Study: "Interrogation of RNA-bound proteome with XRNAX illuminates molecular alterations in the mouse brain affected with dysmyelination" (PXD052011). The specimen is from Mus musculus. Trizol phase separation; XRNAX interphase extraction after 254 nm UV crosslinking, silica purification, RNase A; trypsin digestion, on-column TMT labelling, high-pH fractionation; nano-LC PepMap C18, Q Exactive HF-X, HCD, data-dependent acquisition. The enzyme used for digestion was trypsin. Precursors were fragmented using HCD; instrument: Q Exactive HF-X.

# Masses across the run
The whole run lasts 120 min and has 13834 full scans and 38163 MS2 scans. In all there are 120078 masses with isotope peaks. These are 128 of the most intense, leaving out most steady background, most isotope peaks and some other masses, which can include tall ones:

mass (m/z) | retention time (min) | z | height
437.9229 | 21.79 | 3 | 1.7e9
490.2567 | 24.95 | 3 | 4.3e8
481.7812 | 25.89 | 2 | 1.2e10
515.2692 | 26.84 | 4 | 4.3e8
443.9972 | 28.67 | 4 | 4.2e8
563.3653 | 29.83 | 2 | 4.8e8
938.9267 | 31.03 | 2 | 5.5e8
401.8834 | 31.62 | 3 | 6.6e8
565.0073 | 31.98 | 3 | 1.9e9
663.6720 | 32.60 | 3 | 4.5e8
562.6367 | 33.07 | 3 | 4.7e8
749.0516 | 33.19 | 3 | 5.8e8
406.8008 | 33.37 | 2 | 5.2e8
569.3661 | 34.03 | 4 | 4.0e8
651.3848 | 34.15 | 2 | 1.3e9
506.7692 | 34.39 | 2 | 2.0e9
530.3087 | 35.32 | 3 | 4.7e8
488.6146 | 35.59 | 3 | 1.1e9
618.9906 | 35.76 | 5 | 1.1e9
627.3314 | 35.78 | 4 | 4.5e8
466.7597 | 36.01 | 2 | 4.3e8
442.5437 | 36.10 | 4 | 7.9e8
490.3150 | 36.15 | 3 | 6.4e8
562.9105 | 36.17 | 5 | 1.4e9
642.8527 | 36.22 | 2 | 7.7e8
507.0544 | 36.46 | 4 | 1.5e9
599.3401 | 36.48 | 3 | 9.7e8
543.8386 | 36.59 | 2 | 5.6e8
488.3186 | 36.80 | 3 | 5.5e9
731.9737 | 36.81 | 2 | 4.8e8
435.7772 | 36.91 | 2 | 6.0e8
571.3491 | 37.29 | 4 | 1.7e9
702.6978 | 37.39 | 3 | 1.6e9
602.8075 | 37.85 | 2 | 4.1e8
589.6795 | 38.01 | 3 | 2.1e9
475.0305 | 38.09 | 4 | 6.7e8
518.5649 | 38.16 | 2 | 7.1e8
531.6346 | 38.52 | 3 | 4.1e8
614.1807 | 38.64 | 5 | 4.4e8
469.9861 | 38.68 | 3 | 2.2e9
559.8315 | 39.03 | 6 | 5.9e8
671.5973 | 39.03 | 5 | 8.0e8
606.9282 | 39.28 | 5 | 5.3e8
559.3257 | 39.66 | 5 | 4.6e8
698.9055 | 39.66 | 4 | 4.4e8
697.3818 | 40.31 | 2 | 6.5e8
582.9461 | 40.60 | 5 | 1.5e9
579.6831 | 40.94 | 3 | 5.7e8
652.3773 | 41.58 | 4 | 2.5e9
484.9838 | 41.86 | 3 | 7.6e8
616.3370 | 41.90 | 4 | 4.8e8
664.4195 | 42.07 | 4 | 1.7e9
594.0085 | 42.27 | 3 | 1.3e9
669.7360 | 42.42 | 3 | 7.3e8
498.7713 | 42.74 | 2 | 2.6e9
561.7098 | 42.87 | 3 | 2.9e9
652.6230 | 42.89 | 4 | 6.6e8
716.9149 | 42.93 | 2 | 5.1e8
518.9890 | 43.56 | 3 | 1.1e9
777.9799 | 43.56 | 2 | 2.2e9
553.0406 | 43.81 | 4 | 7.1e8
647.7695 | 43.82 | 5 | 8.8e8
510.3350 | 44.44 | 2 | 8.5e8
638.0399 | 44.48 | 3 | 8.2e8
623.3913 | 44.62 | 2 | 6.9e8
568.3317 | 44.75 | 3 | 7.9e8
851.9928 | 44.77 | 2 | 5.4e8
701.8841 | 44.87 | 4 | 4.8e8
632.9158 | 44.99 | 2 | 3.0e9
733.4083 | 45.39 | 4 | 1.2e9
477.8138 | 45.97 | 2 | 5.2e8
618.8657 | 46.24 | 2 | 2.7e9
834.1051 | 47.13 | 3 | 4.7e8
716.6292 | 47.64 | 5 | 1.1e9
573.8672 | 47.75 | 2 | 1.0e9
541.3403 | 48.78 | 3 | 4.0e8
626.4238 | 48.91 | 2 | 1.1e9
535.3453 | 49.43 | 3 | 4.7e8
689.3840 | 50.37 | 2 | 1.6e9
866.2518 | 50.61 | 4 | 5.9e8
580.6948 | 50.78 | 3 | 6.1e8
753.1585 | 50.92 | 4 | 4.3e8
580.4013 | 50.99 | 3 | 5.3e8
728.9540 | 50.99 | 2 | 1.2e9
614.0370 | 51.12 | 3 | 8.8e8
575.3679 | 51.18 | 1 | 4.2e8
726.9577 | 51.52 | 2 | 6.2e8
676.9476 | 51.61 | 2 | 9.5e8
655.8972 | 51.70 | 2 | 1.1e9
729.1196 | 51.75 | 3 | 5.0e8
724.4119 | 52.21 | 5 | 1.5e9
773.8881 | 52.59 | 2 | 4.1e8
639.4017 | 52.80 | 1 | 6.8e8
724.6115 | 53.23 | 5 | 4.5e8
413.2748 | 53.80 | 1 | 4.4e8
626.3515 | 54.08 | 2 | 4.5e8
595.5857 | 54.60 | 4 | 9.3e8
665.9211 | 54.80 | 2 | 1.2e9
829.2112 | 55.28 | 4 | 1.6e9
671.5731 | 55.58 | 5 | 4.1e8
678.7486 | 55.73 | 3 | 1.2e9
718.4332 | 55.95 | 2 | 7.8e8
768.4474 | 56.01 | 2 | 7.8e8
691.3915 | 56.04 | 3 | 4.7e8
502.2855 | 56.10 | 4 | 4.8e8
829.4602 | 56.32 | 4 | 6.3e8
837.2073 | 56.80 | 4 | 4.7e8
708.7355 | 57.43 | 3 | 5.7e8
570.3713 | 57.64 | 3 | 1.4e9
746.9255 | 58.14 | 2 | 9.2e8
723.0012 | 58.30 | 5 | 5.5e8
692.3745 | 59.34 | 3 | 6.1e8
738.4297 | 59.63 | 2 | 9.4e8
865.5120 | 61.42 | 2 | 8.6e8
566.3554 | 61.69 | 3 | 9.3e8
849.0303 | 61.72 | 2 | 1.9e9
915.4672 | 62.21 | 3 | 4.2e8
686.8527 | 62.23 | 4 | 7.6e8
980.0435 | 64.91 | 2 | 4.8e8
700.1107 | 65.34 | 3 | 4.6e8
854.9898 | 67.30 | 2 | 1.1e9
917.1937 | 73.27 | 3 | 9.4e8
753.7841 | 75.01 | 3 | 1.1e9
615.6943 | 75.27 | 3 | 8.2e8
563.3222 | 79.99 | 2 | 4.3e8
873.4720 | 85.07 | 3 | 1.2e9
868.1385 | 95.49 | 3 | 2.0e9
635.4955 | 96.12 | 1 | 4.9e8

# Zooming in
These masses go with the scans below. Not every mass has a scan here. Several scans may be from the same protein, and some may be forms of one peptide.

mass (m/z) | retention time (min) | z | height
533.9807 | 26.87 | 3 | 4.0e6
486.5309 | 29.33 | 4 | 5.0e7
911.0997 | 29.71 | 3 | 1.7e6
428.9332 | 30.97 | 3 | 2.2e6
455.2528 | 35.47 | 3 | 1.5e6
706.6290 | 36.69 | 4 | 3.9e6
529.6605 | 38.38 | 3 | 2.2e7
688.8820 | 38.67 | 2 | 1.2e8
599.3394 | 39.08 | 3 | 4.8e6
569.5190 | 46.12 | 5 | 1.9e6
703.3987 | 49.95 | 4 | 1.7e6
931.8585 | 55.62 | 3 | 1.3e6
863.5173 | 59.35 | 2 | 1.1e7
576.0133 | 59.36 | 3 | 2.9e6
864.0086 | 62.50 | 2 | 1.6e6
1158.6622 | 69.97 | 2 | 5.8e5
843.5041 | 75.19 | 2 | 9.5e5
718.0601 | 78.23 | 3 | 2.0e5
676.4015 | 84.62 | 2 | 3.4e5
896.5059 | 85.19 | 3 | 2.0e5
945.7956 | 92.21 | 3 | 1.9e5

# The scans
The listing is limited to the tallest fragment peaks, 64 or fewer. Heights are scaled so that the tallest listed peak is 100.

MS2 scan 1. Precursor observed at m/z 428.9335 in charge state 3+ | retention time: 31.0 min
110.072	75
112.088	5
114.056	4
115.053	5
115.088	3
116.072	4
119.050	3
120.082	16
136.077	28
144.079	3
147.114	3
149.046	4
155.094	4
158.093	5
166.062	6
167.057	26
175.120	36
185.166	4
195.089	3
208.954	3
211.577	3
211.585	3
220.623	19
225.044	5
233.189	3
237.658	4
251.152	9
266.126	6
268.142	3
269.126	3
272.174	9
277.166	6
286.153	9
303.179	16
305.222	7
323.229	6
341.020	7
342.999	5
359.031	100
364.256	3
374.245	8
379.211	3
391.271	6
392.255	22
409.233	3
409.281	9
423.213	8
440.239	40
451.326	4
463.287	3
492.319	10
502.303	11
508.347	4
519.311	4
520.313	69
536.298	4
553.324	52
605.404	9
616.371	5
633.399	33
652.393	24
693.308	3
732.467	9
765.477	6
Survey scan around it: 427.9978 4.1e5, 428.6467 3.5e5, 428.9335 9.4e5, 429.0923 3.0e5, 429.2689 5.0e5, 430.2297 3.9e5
Annotated peaks:
| m/z | ion |
|---|---|
| 110.072 | Imm-H |
| 112.088 | Imm-R-NH3 |
| 158.093 | y1-NH3 |
| 175.120 | y1 |
| 220.623 | y3 2+ |
| 251.152 | int. IH |
| 266.126 | int. HQ |
| 277.166 | y4 2+ |
| 286.153 | y2-NH3 |
| 303.179 | y2 |
| 364.256 | a1 |
| 379.211 | int. IHQ |
| 423.213 | y3-NH3 |
| 440.239 | y3 |
| 520.313 | b2 |
| 536.298 | y4-NH3 |
| 553.324 | y4 |
| 605.404 | a3 |
| 616.371 | b3-NH3 |
| 633.399 | b3 |
| 652.393 | y5 |
| 732.467 | b4 |
| 765.477 | y6 |
Ranking:
1) (tmtpro)-SQLVIHQR - very strong, 99%
Protein: Zinc finger protein 37 (Zfp37, P17141)

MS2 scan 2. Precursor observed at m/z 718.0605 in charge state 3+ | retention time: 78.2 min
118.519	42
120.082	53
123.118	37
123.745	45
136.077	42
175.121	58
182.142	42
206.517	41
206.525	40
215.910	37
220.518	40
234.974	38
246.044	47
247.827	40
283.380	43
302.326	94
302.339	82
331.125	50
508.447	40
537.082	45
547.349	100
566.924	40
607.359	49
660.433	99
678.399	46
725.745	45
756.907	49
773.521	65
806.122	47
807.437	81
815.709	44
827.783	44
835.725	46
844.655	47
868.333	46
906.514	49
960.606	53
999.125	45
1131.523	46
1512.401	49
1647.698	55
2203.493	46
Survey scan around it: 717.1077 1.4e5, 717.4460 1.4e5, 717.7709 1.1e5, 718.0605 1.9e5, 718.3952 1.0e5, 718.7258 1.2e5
Annotated peaks:
| m/z | ion |
|---|---|
| 136.077 | Imm-Y |
| 175.121 | y1 |
| 547.349 | b2 |
| 607.359 | y5 |
| 660.433 | b3 |
| 678.399 | y6 |
| 773.521 | b4 |
| 807.437 | y7 |
| 906.514 | y8 |
Ranking:
1) (tmtpro)-LEIINEDDVEAYVGLR - very strong, 99%
Protein: BDNF/NT-3 growth factors receptor (Ntrk2, P15209)

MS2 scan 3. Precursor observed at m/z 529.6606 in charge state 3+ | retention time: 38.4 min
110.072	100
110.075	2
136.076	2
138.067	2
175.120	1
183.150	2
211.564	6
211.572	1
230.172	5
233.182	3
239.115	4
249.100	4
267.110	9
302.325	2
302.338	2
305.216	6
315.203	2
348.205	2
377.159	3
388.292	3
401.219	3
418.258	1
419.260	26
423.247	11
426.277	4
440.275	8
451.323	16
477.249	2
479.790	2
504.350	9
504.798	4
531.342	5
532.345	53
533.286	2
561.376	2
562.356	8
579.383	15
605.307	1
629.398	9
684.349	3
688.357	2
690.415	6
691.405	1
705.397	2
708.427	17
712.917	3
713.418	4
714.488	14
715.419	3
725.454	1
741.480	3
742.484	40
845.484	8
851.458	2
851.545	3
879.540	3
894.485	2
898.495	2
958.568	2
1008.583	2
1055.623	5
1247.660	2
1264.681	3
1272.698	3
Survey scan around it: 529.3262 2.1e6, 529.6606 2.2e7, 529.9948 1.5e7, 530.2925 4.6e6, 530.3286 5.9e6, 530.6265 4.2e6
Annotated peaks:
| m/z | ion |
|---|---|
| 110.072 | Imm-H |
| 239.115 | int. HE-CO |
| 249.100 | int. HE-H2O |
| 267.110 | int. HE |
| 305.216 | intact tag |
| 348.205 | int. PLH |
| 419.260 | b1 |
| 423.247 | y4 2+ |
| 440.275 | b5 2+ |
| 451.323 | y1 |
| 477.249 | int. PLHE |
| 479.790 | y5 2+ |
| 504.350 | a2 |
| 504.798 | b6 2+ |
| 532.345 | b2 |
| 561.376 | y2-H2O |
| 562.356 | y2-NH3 |
| 579.383 | y2 |
| 605.307 | int. PLHEQ |
| 629.398 | b3 |
| 690.415 | y3-H2O |
| 691.405 | y3-NH3 |
| 708.427 | y3 |
| 714.488 | a4 |
| 725.454 | b4-NH3 |
| 742.484 | b4 |
| 845.484 | y4 |
| 851.545 | a5 |
| 879.540 | b5 |
| 958.568 | y5 |
| 1008.583 | b6 |
| 1055.623 | y6 |
Ranking:
1) (tmtpro)-NLPLHEQK(tmtpro) - very strong, 99%
Protein: Microtubule-actin cross-linking factor 1, isoforms 1/2/3/4 (Macf1, Q9QXZ0)

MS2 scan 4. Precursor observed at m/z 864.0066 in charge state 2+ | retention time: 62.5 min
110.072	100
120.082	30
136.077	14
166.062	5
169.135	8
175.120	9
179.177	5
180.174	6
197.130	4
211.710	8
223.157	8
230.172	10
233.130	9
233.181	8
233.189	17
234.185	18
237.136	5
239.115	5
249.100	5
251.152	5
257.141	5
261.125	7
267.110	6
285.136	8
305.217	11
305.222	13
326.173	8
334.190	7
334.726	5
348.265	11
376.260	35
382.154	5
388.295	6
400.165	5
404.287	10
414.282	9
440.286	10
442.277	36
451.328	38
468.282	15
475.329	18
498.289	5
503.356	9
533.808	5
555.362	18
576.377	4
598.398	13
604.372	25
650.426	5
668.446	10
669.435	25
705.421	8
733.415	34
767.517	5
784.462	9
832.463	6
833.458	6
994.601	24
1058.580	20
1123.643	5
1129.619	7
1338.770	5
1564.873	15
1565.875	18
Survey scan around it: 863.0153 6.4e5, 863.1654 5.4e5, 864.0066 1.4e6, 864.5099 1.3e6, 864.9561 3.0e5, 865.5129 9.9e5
Annotated peaks:
| m/z | ion |
|---|---|
| 120.082 | Imm-F |
| 305.217 | intact tag |
| 348.265 | a1 |
| 376.260 | b1 |
| 451.328 | y1 |
| 475.329 | b2 |
| 576.377 | a3 |
| 598.398 | y2 |
| 604.372 | b3 |
| 669.435 | y3 |
| 705.421 | a4 |
| 733.415 | b4 |
| 784.462 | y4 |
| 994.601 | y6 |
| 1058.580 | b7 |
| 1123.643 | y7 |
| 1129.619 | b8 |
Ranking:
1) (tmtpro)-AVEEPLN(deam)AFK(tmtpro) - very strong, 99%
Protein: Leukocyte surface antigen CD47 (Cd47, A0A2R8W6P0)

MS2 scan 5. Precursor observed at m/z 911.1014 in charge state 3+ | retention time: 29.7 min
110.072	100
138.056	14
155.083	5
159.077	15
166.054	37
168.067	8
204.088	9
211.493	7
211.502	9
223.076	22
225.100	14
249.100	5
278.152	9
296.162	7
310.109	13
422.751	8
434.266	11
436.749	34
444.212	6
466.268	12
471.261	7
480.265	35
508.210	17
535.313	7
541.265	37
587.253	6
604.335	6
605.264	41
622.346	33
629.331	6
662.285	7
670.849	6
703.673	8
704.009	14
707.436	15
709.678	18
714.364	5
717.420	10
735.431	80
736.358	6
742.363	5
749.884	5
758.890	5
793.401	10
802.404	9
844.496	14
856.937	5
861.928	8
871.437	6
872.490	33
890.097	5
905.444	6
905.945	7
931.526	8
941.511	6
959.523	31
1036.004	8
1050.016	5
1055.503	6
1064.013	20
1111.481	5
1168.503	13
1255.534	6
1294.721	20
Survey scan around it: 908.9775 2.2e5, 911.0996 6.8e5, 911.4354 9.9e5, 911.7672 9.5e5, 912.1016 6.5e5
Annotated peaks:
| m/z | ion |
|---|---|
| 110.072 | Imm-H |
| 155.083 | int. GP |
| 159.077 | y2-CH4SO |
| 166.054 | y1 |
| 223.076 | y2 |
| 225.100 | int. HS |
| 278.152 | int. PPT-H2O |
| 296.162 | int. PPT |
| 310.109 | y3 |
| 434.266 | b1 |
| 436.749 | b5 2+ |
| 444.212 | y5-CH4SO |
| 471.261 | b6-H2O 2+ |
| 480.265 | b6 2+ |
| 508.210 | y5 |
| 535.313 | b2 |
| 541.265 | y6-CH4SO |
| 587.253 | y6-H2O |
| 604.335 | b3-H2O |
| 605.264 | y6 |
| 622.346 | b3 |
| 629.331 | b9 2+ |
| 662.285 | y7 |
| 670.849 | b10-H2O 2+ |
| 707.436 | a4 |
| 714.364 | b11-H2O 2+ |
| 717.420 | b4-H2O |
| 735.431 | b4 |
| 749.884 | b12-H2O 2+ |
| 758.890 | b12 2+ |
| 793.401 | b13-H2O 2+ |
| 802.404 | b13 2+ |
| 844.496 | a5 |
| 861.928 | b14-H2O 2+ |
| 872.490 | b5 |
| 905.444 | b15-H2O 2+ |
| 905.945 | b15-NH3 2+ |
| 931.526 | a6 |
| 941.511 | b6-H2O |
| 959.523 | b6 |
| 1055.503 | b19-NH3 2+ |
| 1064.013 | b19 2+ |
| 1111.481 | y12-NH3 |
Ranking:
1) (tmtpro)-ETSLHSPSNTSASHSQGGGPPTSGM(ox) - very strong, 99%
Protein: Synaptophysin-like protein 1 (Sypl1, O09117)

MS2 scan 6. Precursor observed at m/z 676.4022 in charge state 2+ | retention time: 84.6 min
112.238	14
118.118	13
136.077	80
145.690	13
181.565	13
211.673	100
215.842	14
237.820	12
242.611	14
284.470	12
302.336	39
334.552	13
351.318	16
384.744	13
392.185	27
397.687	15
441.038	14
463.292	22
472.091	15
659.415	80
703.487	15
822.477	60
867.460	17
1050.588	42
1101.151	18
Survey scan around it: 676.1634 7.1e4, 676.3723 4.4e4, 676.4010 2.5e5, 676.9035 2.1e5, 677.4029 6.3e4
Annotated peaks:
| m/z | ion |
|---|---|
| 136.077 | Imm-Y |
| 392.185 | int. YLD |
| 463.292 | b2 |
| 659.415 | b4 |
| 822.477 | b5 |
| 1050.588 | b7 |
Ranking:
1) (tmtpro)-ASPVYLDILG - strong, 90%
Protein: BDNF/NT-3 growth factors receptor (Ntrk2, P15209)

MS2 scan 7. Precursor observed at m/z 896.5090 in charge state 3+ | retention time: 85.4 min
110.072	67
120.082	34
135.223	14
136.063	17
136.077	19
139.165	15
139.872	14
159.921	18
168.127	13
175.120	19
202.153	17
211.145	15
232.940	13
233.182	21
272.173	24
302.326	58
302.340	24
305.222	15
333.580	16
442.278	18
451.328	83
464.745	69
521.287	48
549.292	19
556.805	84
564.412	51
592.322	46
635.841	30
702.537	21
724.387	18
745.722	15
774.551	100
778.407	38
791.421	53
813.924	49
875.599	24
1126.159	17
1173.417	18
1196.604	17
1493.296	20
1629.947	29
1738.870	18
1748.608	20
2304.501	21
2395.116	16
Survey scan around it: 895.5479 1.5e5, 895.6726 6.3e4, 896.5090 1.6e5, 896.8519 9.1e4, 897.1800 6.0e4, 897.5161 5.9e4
Annotated peaks:
| m/z | ion |
|---|---|
| 110.072 | Imm-H |
| 211.145 | int. PL |
| 451.328 | y1 |
| 464.745 | b5 2+ |
| 521.287 | b6 2+ |
| 549.292 | b2 |
| 556.805 | b7 2+ |
| 564.412 | y2 |
| 592.322 | b8 2+ |
| 635.841 | b9 2+ |
| 774.551 | y4 |
| 778.407 | b12 2+ |
| 791.421 | b4 |
| 813.924 | b13 2+ |
| 875.599 | y5 |
| 1629.947 | y13-NH3 |
Ranking:
1) (tmtpro)-EDLEHLAASLDGAWTPLLK(tmtpro) - very strong, 99%
Protein: Laminin subunit alpha-5 (Lama5, Q61001)

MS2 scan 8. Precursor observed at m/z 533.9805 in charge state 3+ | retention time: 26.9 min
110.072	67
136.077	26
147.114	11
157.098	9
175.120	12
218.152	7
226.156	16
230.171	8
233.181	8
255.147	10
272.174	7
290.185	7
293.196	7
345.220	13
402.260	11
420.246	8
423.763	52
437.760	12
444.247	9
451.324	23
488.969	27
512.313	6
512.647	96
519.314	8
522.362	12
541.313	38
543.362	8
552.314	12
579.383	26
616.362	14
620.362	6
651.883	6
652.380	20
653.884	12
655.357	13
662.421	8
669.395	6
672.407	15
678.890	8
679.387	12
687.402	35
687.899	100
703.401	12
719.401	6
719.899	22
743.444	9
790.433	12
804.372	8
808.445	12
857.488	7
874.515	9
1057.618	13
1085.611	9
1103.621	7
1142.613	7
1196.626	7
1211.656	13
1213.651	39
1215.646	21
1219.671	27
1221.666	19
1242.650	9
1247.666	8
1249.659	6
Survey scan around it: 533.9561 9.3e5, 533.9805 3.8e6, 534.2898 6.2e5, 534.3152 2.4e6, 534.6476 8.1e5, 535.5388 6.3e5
Annotated peaks:
| m/z | ion |
|---|---|
| 345.220 | b3 2+ |
| 437.760 | b5 2+ |
| 451.324 | y1 |
| 512.647 | parent-CH4SO 3+ |
| 522.362 | y2 |
| 543.362 | b2-NH3 |
| 579.383 | y3 |
| 662.421 | y4-CH4SO |
| 672.407 | b3-NH3 |
| 743.444 | b4-NH3 |
| 857.488 | b5-NH3 |
| 874.515 | b5 |
| 1085.611 | b8-CH4SO |
Ranking:
1) (tmtpro)-RVQ(deam)ANM(ox)GAK(tmtpro) - moderate, 75%
Protein: Methylmalonate-semialdehyde/malonate-semialdehyde dehydrogenase [acylating], mitochondrial (Aldh6a1, Q9EQ20), if the peptide is right

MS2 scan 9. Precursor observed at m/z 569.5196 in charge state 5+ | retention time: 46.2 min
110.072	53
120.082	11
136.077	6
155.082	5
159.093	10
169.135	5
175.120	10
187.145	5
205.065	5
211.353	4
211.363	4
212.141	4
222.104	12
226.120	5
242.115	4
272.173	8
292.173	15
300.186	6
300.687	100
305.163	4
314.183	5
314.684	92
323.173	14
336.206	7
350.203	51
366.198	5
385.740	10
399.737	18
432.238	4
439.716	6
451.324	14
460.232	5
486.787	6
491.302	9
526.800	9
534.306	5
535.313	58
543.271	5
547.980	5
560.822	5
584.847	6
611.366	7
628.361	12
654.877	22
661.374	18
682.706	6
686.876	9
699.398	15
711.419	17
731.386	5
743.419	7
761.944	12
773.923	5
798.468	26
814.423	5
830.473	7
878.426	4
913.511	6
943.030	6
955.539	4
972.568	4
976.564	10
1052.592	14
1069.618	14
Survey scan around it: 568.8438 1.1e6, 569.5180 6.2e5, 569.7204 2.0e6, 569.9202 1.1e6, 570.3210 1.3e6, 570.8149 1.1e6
Annotated peaks:
| m/z | ion |
|---|---|
| 110.072 | Imm-H |
| 155.082 | int. PG |
| 159.093 | Imm-W |
| 175.120 | y1 |
| 205.065 | int. GM(ox) |
| 226.120 | int. PQ |
| 242.115 | int. PGS |
| 272.173 | y2 |
| 314.684 | b2 2+ |
| 323.173 | int. PPQ |
| 350.203 | b3 2+ |
| 399.737 | b4 2+ |
| 460.232 | int. PPQH |
| 486.787 | y9 2+ |
| 491.302 | b1 |
| 526.800 | y10-NH3 2+ |
| 535.313 | y10 2+ |
| 560.822 | b7 2+ |
| 584.847 | y11 2+ |
| 611.366 | y5-NH3 |
| 628.361 | b2 |
| 654.877 | y13-CH4SO 2+ |
| 682.706 | y19 3+ |
| 686.876 | y13 2+ |
| 699.398 | b3 |
| 711.419 | y14-CH4SO 2+ |
| 743.419 | y14 2+ |
| 798.468 | b4 |
| 955.539 | y9-NH3 |
| 972.568 | y9 |
| 1052.592 | y10-NH3 |
| 1069.618 | y10 |
Ranking:
1) (tmtpro)-WHAVPPQHTLGM(ox)VPGSSISLRPR - very strong, 99%
Protein: Chondroitin sulfate proteoglycan 5 (Cspg5, Q71M36)

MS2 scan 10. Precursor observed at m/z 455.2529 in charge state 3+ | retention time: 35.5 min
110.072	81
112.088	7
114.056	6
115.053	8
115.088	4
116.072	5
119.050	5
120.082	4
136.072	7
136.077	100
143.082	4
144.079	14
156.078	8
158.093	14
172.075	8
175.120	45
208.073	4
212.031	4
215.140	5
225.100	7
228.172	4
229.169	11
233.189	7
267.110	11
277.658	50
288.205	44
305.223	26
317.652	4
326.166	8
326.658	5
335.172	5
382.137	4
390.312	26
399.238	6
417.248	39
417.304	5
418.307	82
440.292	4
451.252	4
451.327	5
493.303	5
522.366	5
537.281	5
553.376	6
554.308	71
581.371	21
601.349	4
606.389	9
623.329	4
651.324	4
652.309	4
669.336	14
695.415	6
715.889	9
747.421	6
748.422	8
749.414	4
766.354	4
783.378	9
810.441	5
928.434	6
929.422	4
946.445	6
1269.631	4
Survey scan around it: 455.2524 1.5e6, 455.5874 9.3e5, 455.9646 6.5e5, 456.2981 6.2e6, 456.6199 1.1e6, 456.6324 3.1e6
Annotated peaks:
| m/z | ion |
|---|---|
| 110.072 | Imm-H |
| 112.088 | Imm-R-NH3 |
| 136.077 | Imm-Y |
| 158.093 | y1-NH3 |
| 175.120 | y1 |
| 267.110 | int. HE |
| 277.658 | y4 2+ |
| 288.205 | y2 |
| 326.166 | y5-H2O 2+ |
| 326.658 | y5-NH3 2+ |
| 335.172 | y5 2+ |
| 382.137 | int. N(deam)HE |
| 399.238 | y3-H2O |
| 417.248 | y3 |
| 537.281 | y4-NH3 |
| 554.308 | y4 |
| 581.371 | b2 |
| 651.324 | y5-H2O |
| 652.309 | y5-NH3 |
| 669.336 | y5 |
| 695.415 | b3 |
| 766.354 | y6-NH3 |
| 783.378 | y6 |
| 810.441 | b4 |
| 928.434 | y7-H2O |
| 929.422 | y7-NH3 |
| 946.445 | y7 |
Ranking:
1) (tmtpro)-LYNN(deam)HEIR - very strong, 99%
Protein: Heterogeneous nuclear ribonucleoprotein Q (Syncrip, Q7TMK9)

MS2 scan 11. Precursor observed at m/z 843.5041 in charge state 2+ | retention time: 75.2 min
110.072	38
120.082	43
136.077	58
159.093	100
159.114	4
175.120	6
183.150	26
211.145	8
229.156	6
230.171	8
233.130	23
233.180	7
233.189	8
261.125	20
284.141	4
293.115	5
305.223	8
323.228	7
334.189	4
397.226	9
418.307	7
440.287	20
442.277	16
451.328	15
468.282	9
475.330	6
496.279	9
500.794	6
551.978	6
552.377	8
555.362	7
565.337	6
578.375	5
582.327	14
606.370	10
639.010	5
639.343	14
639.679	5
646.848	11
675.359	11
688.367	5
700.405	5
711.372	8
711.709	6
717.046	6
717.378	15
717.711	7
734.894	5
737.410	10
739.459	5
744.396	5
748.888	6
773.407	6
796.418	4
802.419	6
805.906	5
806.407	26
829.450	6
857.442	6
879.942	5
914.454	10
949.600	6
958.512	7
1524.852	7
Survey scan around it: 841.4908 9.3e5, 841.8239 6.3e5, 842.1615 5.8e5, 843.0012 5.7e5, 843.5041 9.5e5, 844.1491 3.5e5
Annotated peaks:
| m/z | ion |
|---|---|
| 159.093 | Imm-W |
| 451.328 | y1 |
| 552.377 | y2 |
| 578.375 | a3 |
| 606.370 | b3 |
| 737.410 | b4 |
Ranking:
1) (tmtpro)-LGMMPLWTK(tmtpro) via the M+1 peak - very weak, 35%
2) (tmtpro)-HK(tmtpro)TERHNR - very weak, 20%
Protein: Large ribosomal subunit protein uL3m (Mrpl3, Q99N95), if the peptide is right

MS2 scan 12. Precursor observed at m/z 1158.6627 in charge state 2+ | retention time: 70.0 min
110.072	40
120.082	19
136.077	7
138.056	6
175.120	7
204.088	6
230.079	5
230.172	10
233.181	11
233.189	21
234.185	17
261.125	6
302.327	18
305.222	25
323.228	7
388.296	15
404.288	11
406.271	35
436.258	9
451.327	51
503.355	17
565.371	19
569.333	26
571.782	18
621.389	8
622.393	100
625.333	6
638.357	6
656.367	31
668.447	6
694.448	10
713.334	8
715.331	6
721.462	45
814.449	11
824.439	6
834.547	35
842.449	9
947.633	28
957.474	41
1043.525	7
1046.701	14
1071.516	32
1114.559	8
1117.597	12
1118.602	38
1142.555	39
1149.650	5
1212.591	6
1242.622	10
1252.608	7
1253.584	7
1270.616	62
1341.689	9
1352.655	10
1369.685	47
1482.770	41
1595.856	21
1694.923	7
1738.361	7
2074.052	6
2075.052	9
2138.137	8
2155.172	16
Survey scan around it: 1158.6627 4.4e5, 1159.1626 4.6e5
Annotated peaks:
| m/z | ion |
|---|---|
| 136.077 | Imm-Y |
| 230.079 | int. DN |
| 406.271 | b1 |
| 451.327 | y1 |
| 565.371 | y2 |
| 569.333 | b2 |
| 622.393 | y3 |
| 638.357 | b3-H2O |
| 656.367 | b3 |
| 721.462 | y4 |
| 814.449 | a4 |
| 824.439 | b4-H2O |
| 834.547 | y5 |
| 842.449 | b4 |
| 947.633 | y6 |
| 957.474 | b5 |
| 1043.525 | a6 |
| 1046.701 | y7 |
| 1071.516 | b6 |
| 1114.559 | a7 |
| 1142.555 | b7 |
| 1149.650 | parent-H2O 2+ |
| 1242.622 | a8 |
| 1252.608 | b8-H2O |
| 1253.584 | b8-NH3 |
| 1270.616 | b8 |
| 1341.689 | a9 |
| 1352.655 | b9-NH3 |
| 1369.685 | b9 |
| 1482.770 | b10 |
| 1595.856 | b11 |
| 1694.923 | b12 |
Ranking:
1) (tmtpro)-TYSWDNAQVLLVGNK(tmtpro) - weak, 60%
2) (tmtpro)-TYSWDNAQVILVGNK(tmtpro) - very weak, 35%
Protein: Ras-related protein Rab-3A (Rab3a, P63011) (or a close relative)

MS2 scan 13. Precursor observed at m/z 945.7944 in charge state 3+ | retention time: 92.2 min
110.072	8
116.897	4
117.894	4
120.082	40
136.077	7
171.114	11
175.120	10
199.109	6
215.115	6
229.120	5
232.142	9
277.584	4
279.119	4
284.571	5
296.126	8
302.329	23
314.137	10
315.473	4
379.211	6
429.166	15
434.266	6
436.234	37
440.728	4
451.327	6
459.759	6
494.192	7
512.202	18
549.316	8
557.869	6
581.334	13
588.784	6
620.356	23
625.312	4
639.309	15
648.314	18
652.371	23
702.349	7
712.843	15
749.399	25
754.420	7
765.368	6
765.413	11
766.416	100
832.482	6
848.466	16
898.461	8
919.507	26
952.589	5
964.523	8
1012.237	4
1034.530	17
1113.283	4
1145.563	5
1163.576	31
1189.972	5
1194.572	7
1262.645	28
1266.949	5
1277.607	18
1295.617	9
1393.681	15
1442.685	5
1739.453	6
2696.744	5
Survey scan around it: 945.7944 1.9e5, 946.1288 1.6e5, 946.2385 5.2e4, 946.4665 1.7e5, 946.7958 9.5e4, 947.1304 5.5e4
Annotated peaks:
| m/z | ion |
|---|---|
| 120.082 | Imm-F |
| 171.114 | int. AV |
| 175.120 | y1 |
| 199.109 | int. PT |
| 215.115 | y2-NH3 |
| 229.120 | int. VE |
| 232.142 | y2 |
| 279.119 | int. FM |
| 296.126 | int. PTD-H2O |
| 314.137 | int. PTD |
| 379.211 | y3 |
| 429.166 | int. PTDD |
| 436.234 | y4 |
| 549.316 | y5 |
| 581.334 | b2 |
| 620.356 | y6 |
| 652.371 | b3 |
| 749.399 | y7 |
| 766.416 | b4 |
| 848.466 | y8 |
| 919.507 | y9 |
| 1034.530 | y10 |
| 1145.563 | y11-H2O |
| 1163.576 | y11 |
| 1194.572 | b8 |
| 1262.645 | y12 |
| 1277.607 | b9-H2O |
| 1295.617 | b9 |
| 1393.681 | y13 |
| 1442.685 | b10 |
Ranking:
1) (tmtpro)-EFANPTDDTFMVEDAVEAIGFGR - very strong, 99%
Protein: Synaptic vesicle 2-related protein (Svop, Q8BFT9)

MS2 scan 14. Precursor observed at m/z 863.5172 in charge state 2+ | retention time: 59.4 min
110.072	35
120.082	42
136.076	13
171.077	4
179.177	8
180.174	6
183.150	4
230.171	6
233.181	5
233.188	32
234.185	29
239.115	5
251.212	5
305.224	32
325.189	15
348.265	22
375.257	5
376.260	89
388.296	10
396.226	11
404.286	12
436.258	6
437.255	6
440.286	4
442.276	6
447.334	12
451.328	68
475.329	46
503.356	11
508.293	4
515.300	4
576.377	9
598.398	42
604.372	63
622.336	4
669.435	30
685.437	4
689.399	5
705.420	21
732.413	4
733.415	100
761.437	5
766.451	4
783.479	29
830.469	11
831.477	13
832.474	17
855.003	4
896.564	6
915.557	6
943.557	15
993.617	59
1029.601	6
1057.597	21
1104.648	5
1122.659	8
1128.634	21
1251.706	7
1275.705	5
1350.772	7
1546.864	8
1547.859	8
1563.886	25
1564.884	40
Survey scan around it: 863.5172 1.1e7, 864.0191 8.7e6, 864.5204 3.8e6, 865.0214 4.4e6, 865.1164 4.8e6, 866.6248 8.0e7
Compared with scan 4, the neutral mass is about 0.98 Da lighter. The peaks in common include that scan's b1, b2, b3, b4, y1, y2 and y3. Moved by the same mass: that scan's b7 to 1057.597, b8 to 1128.634, y4 to 783.479, y6 to 993.617, y7 to 1122.659.
Annotated peaks:
| m/z | ion |
|---|---|
| 120.082 | Imm-F |
| 325.189 | int. PLN |
| 348.265 | a1 |
| 376.260 | b1 |
| 396.226 | int. PLNA |
| 447.334 | a2 |
| 451.328 | y1 |
| 475.329 | b2 |
| 576.377 | a3 |
| 598.398 | y2 |
| 604.372 | b3 |
| 669.435 | y3 |
| 705.420 | a4 |
| 733.415 | b4 |
| 766.451 | y4-NH3 |
| 783.479 | y4 |
| 830.469 | b5 |
| 855.003 | parent-NH3 2+ |
| 896.564 | y5 |
| 915.557 | a6 |
| 943.557 | b6 |
| 993.617 | y6 |
| 1029.601 | a7 |
| 1057.597 | b7 |
| 1104.648 | y7-H2O |
| 1122.659 | y7 |
| 1128.634 | b8 |
| 1251.706 | y8 |
| 1275.705 | b9 |
| 1350.772 | y9 |
Ranking:
1) (tmtpro)-AVEEPLNAFK(tmtpro) - very strong, 99%
Protein: Leukocyte surface antigen CD47 (Cd47, A0A2R8W6P0)

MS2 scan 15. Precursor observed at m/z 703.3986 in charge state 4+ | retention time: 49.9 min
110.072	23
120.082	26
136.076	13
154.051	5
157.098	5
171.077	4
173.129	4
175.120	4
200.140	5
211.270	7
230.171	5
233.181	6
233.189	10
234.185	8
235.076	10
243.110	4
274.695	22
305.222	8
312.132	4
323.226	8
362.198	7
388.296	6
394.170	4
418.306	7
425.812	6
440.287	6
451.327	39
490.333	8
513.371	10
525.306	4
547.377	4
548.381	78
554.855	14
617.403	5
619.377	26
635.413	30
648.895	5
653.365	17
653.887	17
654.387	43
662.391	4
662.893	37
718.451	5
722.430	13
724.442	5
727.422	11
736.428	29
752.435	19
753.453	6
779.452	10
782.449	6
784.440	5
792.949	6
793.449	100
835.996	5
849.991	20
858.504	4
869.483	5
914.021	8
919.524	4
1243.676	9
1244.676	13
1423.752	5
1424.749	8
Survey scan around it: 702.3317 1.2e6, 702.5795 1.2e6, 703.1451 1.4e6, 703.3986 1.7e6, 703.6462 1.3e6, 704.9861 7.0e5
Annotated peaks:
| m/z | ion |
|---|---|
| 120.082 | Imm-F |
| 235.076 | int. SM(ox) |
| 243.110 | int. QN |
| 274.695 | y2 2+ |
| 418.306 | b1 |
| 425.812 | b2 2+ |
| 451.327 | y1 |
| 490.333 | b3 2+ |
| 548.381 | y2 |
| 554.855 | b4 2+ |
| 617.403 | y3-H2O |
| 619.377 | b5 2+ |
| 635.413 | y3 |
| 653.887 | b6-H2O 2+ |
| 654.387 | b6-NH3 2+ |
| 662.893 | b6 2+ |
| 718.451 | y4-CH4SO |
| 727.422 | b7-H2O 2+ |
| 736.428 | b7 2+ |
| 782.449 | y4 |
| 784.440 | b8-H2O 2+ |
| 793.449 | b8 2+ |
| 849.991 | b9 2+ |
| 869.483 | y5 |
| 914.021 | b10 2+ |
| 919.524 | y6-CH4SO |
Ranking:
1) (tmtpro)-LK(tmtpro)EEESFNIQNSM(ox)SPK(tmtpro) via the M+1 peak - strong, 95%
Protein: Chondroitin sulfate proteoglycan 5 (Cspg5, Q71M36)

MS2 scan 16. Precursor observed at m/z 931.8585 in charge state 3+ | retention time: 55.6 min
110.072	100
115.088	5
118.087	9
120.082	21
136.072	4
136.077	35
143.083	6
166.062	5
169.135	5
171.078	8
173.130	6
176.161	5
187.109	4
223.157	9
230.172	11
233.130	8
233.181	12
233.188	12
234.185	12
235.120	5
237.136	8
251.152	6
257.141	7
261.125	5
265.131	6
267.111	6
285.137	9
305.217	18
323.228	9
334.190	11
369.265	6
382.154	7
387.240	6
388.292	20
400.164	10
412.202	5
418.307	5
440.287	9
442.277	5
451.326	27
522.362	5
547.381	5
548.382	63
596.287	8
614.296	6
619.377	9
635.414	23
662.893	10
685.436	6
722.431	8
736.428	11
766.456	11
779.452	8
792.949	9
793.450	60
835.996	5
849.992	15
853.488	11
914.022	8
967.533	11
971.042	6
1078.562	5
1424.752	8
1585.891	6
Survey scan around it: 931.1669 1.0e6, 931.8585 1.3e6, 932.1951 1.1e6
Annotated peaks:
| m/z | ion |
|---|---|
| 120.082 | Imm-F |
| 305.217 | intact tag |
| 418.307 | b1 |
| 451.326 | y1 |
| 548.382 | y2 |
| 619.377 | b5 2+ |
| 635.414 | y3 |
| 662.893 | b6 2+ |
| 736.428 | b7 2+ |
| 766.456 | y4 |
| 793.450 | b8 2+ |
| 849.992 | b9 2+ |
| 853.488 | y5 |
| 914.022 | b10 2+ |
| 967.533 | y6 |
| 971.042 | b11 2+ |
| 1078.562 | y7-NH3 |
| 1585.891 | b8 |
Ranking:
1) (tmtpro)-LK(tmtpro)EEESFNIQNSMSPK(tmtpro) - very strong, 99%
Protein: Chondroitin sulfate proteoglycan 5 (Cspg5, Q71M36)

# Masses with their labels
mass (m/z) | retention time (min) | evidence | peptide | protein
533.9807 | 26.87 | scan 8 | (tmtpro)-RVQ(deam)ANM(ox)GAK(tmtpro) (uncertain) | Aldh6a1, if the peptide is right
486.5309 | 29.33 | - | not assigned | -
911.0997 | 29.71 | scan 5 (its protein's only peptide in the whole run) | (tmtpro)-ETSLHSPSNTSASHSQGGGPPTSGM(ox) | Sypl1 (rests on one peptide)
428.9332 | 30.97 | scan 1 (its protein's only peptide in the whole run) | (tmtpro)-SQLVIHQR | Zfp37 (rests on one peptide)
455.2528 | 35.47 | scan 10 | (tmtpro)-LYNN(deam)HEIR | Syncrip
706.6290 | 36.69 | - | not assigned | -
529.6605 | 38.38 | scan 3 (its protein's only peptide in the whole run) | (tmtpro)-NLPLHEQK(tmtpro) | Macf1 (rests on one peptide)
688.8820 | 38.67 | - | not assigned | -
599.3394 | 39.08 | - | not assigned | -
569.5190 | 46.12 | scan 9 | (tmtpro)-WHAVPPQHTLGM(ox)VPGSSISLRPR | Cspg5
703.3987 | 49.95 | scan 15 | (tmtpro)-LK(tmtpro)EEESFNIQNSM(ox)SPK(tmtpro) via the M+1 peak | Cspg5
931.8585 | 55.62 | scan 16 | (tmtpro)-LK(tmtpro)EEESFNIQNSMSPK(tmtpro) | Cspg5
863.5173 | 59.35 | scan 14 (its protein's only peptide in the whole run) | (tmtpro)-AVEEPLNAFK(tmtpro) | Cd47 (rests on one peptide)
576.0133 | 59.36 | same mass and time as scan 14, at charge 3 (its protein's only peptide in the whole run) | (tmtpro)-AVEEPLNAFK(tmtpro) | Cd47 (rests on one peptide)
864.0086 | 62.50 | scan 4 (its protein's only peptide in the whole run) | (tmtpro)-AVEEPLN(deam)AFK(tmtpro) | Cd47 (rests on one peptide)
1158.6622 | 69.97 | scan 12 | (tmtpro)-TYSWDNAQVLLVGNK(tmtpro) (I or L uncertain) | Rab3a (or a close relative)
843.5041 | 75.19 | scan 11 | (tmtpro)-LGMMPLWTK(tmtpro) via the M+1 peak (only a guess) | Mrpl3, if the peptide is right
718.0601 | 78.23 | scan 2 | (tmtpro)-LEIINEDDVEAYVGLR | Ntrk2
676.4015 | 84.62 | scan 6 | (tmtpro)-ASPVYLDILG | Ntrk2
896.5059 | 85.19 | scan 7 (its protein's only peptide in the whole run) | (tmtpro)-EDLEHLAASLDGAWTPLLK(tmtpro) | Lama5 (rests on one peptide)
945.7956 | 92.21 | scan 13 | (tmtpro)-EFANPTDDTFMVEDAVEAIGFGR | Svop

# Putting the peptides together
- Scans 2 and 6: 2 peptides of BDNF/NT-3 growth factors receptor (Ntrk2, P15209). These scans cover residues 79-94 and 812-821 of its 821 residues.
- Scans 9, 15 and 16: 2 peptides of Chondroitin sulfate proteoglycan 5 (Cspg5, Q71M36). These scans cover residues 320-342 and 530-545 of its 566 residues.